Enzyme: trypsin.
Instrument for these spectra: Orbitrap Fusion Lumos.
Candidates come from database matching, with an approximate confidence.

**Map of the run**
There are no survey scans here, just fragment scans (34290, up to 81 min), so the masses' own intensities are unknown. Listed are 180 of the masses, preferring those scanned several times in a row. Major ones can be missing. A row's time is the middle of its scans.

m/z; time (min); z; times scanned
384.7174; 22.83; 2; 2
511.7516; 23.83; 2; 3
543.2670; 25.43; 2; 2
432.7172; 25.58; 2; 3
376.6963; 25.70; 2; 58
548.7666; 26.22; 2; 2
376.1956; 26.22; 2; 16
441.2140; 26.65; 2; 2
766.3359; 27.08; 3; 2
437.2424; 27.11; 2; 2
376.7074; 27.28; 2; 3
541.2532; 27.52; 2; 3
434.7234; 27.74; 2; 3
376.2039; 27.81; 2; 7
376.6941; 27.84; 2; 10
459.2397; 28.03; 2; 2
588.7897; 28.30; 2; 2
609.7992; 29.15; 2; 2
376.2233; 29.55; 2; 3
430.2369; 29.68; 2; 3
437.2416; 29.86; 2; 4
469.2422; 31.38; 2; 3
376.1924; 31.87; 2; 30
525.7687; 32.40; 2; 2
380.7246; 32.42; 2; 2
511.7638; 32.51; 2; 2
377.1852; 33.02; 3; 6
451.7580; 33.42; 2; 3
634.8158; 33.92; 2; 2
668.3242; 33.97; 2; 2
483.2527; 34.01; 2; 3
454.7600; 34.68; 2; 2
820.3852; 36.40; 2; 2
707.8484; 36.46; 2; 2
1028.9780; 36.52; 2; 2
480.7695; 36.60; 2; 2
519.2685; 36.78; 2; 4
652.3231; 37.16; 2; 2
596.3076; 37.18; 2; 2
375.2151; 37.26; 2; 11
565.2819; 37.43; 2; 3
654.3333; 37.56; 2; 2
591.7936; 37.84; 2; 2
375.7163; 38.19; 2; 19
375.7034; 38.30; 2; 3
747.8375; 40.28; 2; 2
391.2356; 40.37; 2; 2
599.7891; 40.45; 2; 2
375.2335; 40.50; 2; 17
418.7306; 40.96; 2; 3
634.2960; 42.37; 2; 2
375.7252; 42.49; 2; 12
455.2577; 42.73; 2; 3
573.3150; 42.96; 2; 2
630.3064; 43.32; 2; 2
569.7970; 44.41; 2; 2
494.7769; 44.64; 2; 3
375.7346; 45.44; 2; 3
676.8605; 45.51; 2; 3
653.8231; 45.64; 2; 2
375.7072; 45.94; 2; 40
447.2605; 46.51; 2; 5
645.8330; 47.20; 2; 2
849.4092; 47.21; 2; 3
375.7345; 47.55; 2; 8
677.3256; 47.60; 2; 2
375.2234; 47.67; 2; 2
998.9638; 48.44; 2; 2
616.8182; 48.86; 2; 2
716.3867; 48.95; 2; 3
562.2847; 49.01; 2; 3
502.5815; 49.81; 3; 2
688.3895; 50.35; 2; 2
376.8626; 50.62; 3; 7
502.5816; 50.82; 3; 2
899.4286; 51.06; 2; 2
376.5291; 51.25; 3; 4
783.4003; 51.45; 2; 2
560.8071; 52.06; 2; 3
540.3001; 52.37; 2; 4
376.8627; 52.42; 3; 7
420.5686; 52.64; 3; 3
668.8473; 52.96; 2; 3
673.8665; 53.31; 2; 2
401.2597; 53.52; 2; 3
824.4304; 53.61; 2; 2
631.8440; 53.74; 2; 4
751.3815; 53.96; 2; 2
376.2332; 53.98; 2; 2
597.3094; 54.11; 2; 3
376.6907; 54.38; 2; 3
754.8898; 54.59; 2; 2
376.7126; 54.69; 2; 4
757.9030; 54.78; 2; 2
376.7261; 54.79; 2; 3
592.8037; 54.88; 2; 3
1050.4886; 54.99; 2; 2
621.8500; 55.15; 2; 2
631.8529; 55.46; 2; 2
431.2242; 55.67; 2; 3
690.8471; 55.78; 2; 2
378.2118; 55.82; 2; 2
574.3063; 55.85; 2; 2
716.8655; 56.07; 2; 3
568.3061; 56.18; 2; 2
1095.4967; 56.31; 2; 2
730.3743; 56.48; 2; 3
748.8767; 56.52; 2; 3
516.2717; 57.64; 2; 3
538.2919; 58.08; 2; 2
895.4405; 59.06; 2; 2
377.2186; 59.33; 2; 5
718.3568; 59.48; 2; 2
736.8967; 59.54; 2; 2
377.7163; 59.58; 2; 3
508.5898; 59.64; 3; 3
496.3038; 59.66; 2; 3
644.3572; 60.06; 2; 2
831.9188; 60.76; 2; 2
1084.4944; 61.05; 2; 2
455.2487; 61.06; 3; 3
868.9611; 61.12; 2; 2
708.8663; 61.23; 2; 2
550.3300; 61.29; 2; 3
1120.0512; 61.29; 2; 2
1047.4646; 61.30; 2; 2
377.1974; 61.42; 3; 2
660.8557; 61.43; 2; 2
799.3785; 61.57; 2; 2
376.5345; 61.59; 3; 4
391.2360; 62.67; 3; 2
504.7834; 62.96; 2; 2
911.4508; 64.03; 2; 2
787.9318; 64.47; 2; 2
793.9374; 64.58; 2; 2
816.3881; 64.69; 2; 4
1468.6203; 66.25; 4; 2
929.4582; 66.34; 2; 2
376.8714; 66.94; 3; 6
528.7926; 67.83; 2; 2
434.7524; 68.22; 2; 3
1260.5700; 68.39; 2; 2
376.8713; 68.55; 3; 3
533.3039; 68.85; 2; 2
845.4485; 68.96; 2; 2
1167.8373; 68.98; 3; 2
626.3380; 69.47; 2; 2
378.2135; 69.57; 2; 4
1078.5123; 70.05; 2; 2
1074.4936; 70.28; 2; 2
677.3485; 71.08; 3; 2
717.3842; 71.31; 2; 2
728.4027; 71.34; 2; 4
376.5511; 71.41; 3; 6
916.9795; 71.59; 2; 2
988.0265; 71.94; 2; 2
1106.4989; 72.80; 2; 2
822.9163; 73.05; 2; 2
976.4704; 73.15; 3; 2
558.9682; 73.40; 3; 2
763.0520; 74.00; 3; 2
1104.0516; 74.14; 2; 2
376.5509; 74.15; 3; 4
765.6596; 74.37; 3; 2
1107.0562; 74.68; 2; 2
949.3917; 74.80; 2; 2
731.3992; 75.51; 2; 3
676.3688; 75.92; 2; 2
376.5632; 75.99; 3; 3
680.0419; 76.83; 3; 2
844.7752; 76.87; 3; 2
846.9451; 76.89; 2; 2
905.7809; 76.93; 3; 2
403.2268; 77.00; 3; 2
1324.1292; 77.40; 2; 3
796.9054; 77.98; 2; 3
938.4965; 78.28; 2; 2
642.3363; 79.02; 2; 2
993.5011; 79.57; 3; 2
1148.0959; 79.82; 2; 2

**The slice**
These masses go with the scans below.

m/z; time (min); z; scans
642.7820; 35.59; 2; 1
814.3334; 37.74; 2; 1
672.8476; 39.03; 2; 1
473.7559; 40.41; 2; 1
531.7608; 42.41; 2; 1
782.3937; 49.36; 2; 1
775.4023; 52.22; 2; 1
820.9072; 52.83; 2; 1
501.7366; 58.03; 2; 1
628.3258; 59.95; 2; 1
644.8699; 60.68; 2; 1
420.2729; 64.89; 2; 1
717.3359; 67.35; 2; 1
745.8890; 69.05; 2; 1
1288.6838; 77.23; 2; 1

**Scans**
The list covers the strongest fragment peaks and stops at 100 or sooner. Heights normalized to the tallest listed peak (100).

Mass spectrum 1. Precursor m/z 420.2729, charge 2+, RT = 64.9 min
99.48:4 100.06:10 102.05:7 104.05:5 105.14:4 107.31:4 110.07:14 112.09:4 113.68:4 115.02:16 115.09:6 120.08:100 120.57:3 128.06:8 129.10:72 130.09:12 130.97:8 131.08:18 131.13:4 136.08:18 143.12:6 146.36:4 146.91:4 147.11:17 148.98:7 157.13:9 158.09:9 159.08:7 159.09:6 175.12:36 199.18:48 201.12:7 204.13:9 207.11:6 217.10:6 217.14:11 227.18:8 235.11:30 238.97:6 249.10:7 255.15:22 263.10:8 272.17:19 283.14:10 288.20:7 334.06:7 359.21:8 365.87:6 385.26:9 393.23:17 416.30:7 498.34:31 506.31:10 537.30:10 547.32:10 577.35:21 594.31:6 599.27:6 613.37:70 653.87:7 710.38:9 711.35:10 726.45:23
Ranked matches: none found

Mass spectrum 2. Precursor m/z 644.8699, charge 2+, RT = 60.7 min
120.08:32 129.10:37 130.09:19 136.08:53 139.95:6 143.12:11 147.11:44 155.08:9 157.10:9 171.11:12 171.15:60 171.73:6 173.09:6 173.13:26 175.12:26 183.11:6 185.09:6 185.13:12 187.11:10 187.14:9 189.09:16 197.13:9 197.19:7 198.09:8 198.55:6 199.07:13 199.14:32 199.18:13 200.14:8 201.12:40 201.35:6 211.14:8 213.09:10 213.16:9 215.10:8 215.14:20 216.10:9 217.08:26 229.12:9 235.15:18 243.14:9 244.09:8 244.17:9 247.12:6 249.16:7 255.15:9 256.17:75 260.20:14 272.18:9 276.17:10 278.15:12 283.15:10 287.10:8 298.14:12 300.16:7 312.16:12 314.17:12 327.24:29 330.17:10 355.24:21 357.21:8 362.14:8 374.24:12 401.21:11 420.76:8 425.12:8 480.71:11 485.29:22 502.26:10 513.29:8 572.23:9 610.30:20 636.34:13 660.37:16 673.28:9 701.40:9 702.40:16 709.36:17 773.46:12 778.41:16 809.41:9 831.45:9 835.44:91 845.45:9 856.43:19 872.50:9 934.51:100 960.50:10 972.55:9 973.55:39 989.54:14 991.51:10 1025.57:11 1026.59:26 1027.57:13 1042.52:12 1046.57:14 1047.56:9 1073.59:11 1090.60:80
Ranked matches:
1. VVGVVGYIETPR, very high, 99%
Assignments:
  136.08 Y immonium
  171.15 a2
  175.12 y1
  199.14 b2
  255.15 y2-17
  256.17 b3
  272.18 y2
  327.24 a4
  355.24 b4
  502.26 y4
  778.41 y6
  835.44 y7
  934.51 y8
  1090.60 y10

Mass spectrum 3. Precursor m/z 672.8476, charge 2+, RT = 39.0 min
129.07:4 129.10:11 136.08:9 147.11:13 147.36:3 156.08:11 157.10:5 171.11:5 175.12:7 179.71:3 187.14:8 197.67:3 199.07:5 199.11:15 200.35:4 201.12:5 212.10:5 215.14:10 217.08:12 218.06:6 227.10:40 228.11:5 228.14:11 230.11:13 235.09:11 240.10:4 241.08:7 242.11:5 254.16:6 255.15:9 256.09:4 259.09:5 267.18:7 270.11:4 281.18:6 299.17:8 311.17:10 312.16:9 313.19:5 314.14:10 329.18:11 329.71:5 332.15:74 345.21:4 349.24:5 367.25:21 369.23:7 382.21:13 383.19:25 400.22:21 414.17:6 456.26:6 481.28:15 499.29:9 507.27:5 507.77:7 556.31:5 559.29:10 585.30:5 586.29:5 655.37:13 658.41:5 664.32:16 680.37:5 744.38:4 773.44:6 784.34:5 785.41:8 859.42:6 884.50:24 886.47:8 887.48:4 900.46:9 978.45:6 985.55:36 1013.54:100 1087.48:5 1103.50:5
Ranked matches:
1. LPRPPPPEEPES, very high, 99%
Assignments:
  217.08 y2-18
  235.09 y2
  314.14 y3-18
  329.71 b6^2
  332.15 y3
  349.24 b3-18
  367.25 b3
  369.23 b7-18^2
  507.27 b9^2
  507.77 b9^2 iso1
  658.41 b6
  784.34 y7
  884.50 b8
  978.45 y9
  985.55 a9
  1013.54 b9

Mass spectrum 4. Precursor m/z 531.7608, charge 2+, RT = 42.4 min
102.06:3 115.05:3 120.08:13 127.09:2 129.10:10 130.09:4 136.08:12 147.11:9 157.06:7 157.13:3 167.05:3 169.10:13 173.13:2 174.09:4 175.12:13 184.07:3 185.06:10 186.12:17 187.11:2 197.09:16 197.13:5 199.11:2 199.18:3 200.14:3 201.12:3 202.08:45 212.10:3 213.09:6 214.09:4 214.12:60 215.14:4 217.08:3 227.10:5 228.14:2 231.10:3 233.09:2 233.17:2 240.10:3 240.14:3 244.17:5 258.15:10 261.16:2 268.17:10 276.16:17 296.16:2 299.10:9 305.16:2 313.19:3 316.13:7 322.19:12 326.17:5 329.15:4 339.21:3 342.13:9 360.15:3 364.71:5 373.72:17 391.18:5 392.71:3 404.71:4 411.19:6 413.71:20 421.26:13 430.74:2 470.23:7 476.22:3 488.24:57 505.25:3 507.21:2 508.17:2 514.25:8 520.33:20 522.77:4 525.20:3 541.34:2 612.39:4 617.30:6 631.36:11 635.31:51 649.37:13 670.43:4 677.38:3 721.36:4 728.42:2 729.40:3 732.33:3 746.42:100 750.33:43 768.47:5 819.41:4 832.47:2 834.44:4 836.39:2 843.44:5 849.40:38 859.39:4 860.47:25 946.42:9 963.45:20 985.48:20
Ranked matches:
1. VNVDFPDEK, very high, 99%
Assignments:
  102.06 E immonium
  120.08 F immonium
  129.10 y1-18
  130.09 y1-17
  147.11 y1
  186.12 a2
  197.09 b2-17
  214.12 b2
  258.15 y2-18
  276.16 y2
  296.16 b3-17
  313.19 b3
  329.15 internal-NVD
  342.13 internal-PDE
  391.18 y3
  411.19 b4-17
  470.23 y4-18
  476.22 internal-NVDF
  488.24 y4
  617.30 y5-18
  635.31 y5
  732.33 y6-18
  750.33 y6
  849.40 y7
  946.42 y8-17
  963.45 y8

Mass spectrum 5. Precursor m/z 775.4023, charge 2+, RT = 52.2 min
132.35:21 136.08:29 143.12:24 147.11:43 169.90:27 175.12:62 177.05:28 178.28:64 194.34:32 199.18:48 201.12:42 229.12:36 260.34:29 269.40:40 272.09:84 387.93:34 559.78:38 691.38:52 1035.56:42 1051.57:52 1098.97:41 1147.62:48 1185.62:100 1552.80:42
Ranked matches: none found

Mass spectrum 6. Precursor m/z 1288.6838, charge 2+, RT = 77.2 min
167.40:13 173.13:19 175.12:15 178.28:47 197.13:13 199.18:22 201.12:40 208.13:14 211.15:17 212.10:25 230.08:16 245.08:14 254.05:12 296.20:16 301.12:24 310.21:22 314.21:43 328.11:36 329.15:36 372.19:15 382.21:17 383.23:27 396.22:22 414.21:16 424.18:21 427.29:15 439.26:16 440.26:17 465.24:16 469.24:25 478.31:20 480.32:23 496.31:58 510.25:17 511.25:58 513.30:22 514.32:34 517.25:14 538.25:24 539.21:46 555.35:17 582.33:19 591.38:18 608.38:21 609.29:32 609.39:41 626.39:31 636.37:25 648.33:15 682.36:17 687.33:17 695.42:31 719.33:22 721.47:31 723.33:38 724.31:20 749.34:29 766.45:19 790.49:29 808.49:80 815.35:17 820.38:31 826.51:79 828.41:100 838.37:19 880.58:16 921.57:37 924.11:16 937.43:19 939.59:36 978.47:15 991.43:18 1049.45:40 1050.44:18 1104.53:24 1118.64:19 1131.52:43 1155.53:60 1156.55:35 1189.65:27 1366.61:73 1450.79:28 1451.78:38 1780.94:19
Ranked matches:
1. TVLLSIQALLSAPNPDDPLANDVAE, high, 90%
Assignments:
  173.13 a2
  201.12 b2
  296.20 b3-18
  301.12 internal-AND
  314.21 b3
  328.11 internal-PDD
  329.15 internal-NDV
  396.22 internal-PLAN
  424.18 internal-PNPD
  427.29 b4
  496.31 b5-18
  511.25 internal-PLAND
  514.32 b5
  538.25 internal-PDDPL
  539.21 internal-PNPDD
  609.29 internal-PDDPLA
  609.39 b6-18
  808.49 b8-18
  826.51 b8
  828.41 y8
  921.57 b9-18
  939.59 b9
  1155.53 y11
  1366.61 y13

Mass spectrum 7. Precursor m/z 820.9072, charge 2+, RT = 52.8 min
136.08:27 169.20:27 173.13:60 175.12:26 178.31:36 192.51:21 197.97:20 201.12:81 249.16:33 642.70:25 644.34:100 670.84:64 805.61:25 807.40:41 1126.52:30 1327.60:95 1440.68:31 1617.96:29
Ranked matches:
1. TVLSGGSTMYPGISDR, high, 90%
Assignments:
  136.08 Y immonium
  173.13 a2
  175.12 y1
  201.12 b2
  644.34 y6
  807.40 y7
  1126.52 y10
  1327.60 y13
  1440.68 y14

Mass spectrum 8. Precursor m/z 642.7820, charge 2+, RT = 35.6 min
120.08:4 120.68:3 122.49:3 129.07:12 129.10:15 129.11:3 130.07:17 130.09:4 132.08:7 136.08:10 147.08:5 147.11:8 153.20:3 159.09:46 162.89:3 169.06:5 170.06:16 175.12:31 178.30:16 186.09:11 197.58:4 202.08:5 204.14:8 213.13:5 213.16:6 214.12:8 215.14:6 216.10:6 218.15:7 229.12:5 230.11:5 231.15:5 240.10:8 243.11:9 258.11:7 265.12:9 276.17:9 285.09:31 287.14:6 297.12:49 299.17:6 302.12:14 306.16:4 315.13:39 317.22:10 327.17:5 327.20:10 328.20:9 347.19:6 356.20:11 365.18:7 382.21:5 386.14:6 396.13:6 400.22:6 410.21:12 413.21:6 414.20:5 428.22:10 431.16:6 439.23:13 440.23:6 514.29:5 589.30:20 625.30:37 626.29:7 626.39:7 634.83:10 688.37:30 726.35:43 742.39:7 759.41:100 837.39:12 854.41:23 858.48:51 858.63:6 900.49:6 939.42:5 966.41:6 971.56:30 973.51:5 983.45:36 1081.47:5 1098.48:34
Ranked matches:
1. WDEQTGEYTR, very high, 99%
Assignments:
  136.08 Y immonium
  159.09 W immonium
  175.12 y1
  276.17 y2
  287.14 internal-QTG
  302.12 b2
  431.16 b3
  439.23 y3
  625.30 y5
  726.35 y6
  837.39 y7-17
  854.41 y7
  983.45 y8
  1081.47 y9-17
  1098.48 y9

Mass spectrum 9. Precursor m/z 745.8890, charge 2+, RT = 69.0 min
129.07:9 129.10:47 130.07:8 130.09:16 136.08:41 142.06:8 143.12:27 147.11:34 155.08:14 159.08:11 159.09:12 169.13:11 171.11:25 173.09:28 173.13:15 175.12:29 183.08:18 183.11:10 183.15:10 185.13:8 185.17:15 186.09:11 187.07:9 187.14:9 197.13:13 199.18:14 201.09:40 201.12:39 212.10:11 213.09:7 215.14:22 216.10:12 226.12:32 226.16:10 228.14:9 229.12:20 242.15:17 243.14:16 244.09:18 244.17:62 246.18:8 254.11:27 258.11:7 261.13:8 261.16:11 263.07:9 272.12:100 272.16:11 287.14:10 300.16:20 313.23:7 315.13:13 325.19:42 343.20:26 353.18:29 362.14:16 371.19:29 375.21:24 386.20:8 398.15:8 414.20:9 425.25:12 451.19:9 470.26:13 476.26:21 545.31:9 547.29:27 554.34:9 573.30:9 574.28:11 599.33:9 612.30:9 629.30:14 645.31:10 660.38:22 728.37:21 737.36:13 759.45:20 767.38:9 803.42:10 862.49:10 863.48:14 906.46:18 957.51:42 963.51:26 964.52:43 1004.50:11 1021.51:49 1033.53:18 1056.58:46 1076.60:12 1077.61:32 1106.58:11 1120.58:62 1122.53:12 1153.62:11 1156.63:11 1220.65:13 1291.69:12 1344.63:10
Ranked matches:
1. EAAVVDM[Oxidation]VLATMPK, very high, 99%
Assignments:
  129.10 y1-18
  130.09 y1-17
  147.11 y1
  173.09 a2
  183.08 b2-18
  201.09 b2
  226.16 y2-18
  242.15 internal-AAV
  244.17 y2
  254.11 b3-18
  272.12 b3
  343.20 a4
  353.18 b4-18
  362.14 internal-VDM[Oxidation]
  371.19 b4
  375.21 y3
  470.26 b5
  476.26 y4
  547.29 y5
  660.38 y6
  759.45 y7
  957.51 y9-64
  1021.51 y9
  1056.58 y10-64
  1120.58 y10

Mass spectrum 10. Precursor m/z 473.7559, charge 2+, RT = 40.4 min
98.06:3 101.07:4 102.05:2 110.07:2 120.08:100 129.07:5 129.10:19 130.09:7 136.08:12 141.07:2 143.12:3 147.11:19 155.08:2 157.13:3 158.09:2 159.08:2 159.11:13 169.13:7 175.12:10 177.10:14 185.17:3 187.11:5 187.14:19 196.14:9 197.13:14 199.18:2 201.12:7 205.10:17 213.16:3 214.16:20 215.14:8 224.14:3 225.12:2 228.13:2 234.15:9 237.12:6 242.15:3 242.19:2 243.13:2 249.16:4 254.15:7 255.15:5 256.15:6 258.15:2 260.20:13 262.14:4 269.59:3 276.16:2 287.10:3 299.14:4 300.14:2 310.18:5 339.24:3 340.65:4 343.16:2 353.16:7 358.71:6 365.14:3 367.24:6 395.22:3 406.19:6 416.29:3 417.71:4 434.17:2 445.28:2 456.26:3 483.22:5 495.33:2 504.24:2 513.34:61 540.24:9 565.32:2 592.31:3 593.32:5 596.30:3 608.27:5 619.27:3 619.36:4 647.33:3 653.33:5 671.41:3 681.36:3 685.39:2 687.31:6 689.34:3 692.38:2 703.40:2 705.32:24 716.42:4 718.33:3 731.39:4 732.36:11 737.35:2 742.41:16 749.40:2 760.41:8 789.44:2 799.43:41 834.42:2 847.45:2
Ranked matches:
1. FGGGDPGVLK, very high, 99%
Assignments:
  120.08 F immonium
  129.10 y1-18
  130.09 y1-17
  147.11 y1
  155.08 internal-PG
  177.10 a2
  185.17 internal-VL-28
  205.10 b2
  213.16 internal-VL
  242.19 y2-18
  254.15 internal-PGV
  260.20 y2
  287.10 internal-GGGD
  367.24 internal-PGVL
  434.17 b5
  513.34 y5
  685.39 y7
  687.31 b8
  742.41 y8
  799.43 y9

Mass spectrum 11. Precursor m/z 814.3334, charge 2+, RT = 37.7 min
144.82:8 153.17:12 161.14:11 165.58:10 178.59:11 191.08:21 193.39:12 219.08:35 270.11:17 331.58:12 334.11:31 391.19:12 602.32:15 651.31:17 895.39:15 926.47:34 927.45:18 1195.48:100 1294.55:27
Ranked matches:
1. M[Oxidation]ADVGQDEDFEEAR, high, 90%
Assignments:
  191.08 a2
  219.08 b2
  270.11 b3-64
  334.11 b3
  651.31 y5
  1195.48 y10
  1294.55 y11

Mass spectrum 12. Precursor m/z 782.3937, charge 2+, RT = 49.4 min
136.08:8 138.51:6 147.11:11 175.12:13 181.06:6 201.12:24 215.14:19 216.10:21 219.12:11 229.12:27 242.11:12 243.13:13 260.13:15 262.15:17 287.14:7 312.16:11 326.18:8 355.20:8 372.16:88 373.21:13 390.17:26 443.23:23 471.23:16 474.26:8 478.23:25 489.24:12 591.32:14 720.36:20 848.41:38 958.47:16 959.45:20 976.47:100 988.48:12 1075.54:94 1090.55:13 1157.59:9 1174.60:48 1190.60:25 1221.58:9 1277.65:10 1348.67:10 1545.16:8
Ranked matches:
1. ELM[Oxidation]VVQQELSESR, very high, 99%
Assignments:
  175.12 y1
  201.12 internal-LS
  215.14 a2
  243.13 b2
  262.15 y2
  326.18 b3-64
  372.16 b3-18
  390.17 b3
  471.23 b4-18
  478.23 y4
  489.24 b4
  591.32 y5
  720.36 y6
  848.41 y7
  958.47 y8-18
  959.45 y8-17
  976.47 y8
  1075.54 y9
  1157.59 y10-17
  1174.60 y10

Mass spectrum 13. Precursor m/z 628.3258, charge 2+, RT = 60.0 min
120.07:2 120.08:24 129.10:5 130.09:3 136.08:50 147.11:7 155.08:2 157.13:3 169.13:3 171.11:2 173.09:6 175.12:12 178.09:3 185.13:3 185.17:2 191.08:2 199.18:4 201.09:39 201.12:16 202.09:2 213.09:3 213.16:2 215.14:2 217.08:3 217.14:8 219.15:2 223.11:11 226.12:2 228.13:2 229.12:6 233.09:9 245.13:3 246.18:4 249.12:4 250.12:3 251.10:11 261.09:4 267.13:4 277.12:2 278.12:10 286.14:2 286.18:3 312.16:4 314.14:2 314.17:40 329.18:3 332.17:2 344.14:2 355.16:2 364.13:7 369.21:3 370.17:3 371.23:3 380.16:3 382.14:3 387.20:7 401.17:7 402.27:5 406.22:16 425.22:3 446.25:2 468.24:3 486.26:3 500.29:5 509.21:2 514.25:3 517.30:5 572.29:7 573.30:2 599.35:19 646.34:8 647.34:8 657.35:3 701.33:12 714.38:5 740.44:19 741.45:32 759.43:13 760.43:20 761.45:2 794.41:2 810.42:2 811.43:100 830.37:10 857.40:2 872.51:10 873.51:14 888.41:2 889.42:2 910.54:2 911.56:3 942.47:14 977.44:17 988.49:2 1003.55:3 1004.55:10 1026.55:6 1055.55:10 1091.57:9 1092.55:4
Ranked matches:
1. AELMPDVLPDR, very high, 99%
Assignments:
  173.09 a2
  175.12 y1
  201.09 b2
  202.09 b2 iso1
  286.18 a3
  312.16 internal-PDV
  314.17 b3
  370.17 y3-17
  387.20 y3
  406.22 y7^2
  500.29 y4
  599.35 y5
  714.38 y6
  794.41 y7-17
  811.43 y7
  942.47 y8
  1055.55 y9

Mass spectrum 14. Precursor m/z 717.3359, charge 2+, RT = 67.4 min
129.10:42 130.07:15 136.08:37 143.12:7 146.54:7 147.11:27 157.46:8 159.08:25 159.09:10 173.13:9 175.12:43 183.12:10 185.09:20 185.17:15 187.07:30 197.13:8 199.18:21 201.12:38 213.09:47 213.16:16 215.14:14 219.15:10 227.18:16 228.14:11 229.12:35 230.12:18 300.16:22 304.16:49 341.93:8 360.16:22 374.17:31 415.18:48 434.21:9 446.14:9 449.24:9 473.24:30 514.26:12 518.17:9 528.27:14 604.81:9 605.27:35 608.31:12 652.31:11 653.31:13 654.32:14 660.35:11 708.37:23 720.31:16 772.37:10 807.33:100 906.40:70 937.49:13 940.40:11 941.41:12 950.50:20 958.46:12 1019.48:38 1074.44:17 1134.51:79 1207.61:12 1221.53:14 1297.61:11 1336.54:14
Ranked matches:
1. DAIDLVSDWDER, very high, 99%
Assignments:
  159.08 a2
  159.09 W immonium
  175.12 y1
  185.17 internal-LV-28
  187.07 b2
  201.12 internal-ID-28
  213.16 internal-LV
  229.12 internal-ID
  300.16 b3
  304.16 y2
  415.18 b4
  528.27 b5
  605.27 y4
  720.31 y5
  807.33 y6
  906.40 y7
  1019.48 y8
  1134.51 y9

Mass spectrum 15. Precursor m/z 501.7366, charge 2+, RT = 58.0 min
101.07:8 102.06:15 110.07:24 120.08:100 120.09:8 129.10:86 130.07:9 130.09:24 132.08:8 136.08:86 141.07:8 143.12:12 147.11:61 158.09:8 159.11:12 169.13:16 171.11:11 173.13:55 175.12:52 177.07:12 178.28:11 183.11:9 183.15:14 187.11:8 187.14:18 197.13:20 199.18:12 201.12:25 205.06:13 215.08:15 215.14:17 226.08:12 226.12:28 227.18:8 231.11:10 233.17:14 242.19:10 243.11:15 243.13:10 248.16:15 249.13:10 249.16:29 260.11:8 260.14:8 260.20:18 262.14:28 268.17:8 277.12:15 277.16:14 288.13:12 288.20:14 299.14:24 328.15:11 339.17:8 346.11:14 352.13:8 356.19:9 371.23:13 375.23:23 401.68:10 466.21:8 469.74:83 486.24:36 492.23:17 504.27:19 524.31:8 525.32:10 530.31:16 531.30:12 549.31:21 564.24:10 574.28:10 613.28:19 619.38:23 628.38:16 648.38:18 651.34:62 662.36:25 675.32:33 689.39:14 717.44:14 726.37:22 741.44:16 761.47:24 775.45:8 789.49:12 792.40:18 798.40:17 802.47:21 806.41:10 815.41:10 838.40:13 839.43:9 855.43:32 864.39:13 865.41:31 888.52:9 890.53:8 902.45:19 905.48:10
Ranked matches:
1. M[Oxidation]GFFELDK, very high, 99%
Assignments:
  102.06 E immonium
  120.08 F immonium
  129.10 y1-18
  130.09 y1-17
  141.07 b2-64
  147.11 y1
  177.07 a2
  205.06 b2
  262.14 y2
  288.13 b3-64
  352.13 b3
  375.23 y3
  469.74 parent-64^2
  504.27 y4
  564.24 b5-64
  651.34 y5
  798.40 y6
  838.40 y7-17
  855.43 y7

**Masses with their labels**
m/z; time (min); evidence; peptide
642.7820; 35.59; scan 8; WDEQTGEYTR
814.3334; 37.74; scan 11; M[Oxidation]ADVGQDEDFEEAR
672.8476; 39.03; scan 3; LPRPPPPEEPES
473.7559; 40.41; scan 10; FGGGDPGVLK
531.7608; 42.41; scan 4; VNVDFPDEK
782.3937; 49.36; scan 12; ELM[Oxidation]VVQQELSESR
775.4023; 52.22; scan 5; no label
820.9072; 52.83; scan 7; TVLSGGSTMYPGISDR
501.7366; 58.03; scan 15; M[Oxidation]GFFELDK
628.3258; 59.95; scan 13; AELMPDVLPDR
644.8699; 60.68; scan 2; VVGVVGYIETPR
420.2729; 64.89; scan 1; no label
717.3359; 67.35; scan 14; DAIDLVSDWDER
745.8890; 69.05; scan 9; EAAVVDM[Oxidation]VLATMPK
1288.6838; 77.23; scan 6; TVLLSIQALLSAPNPDDPLANDVAE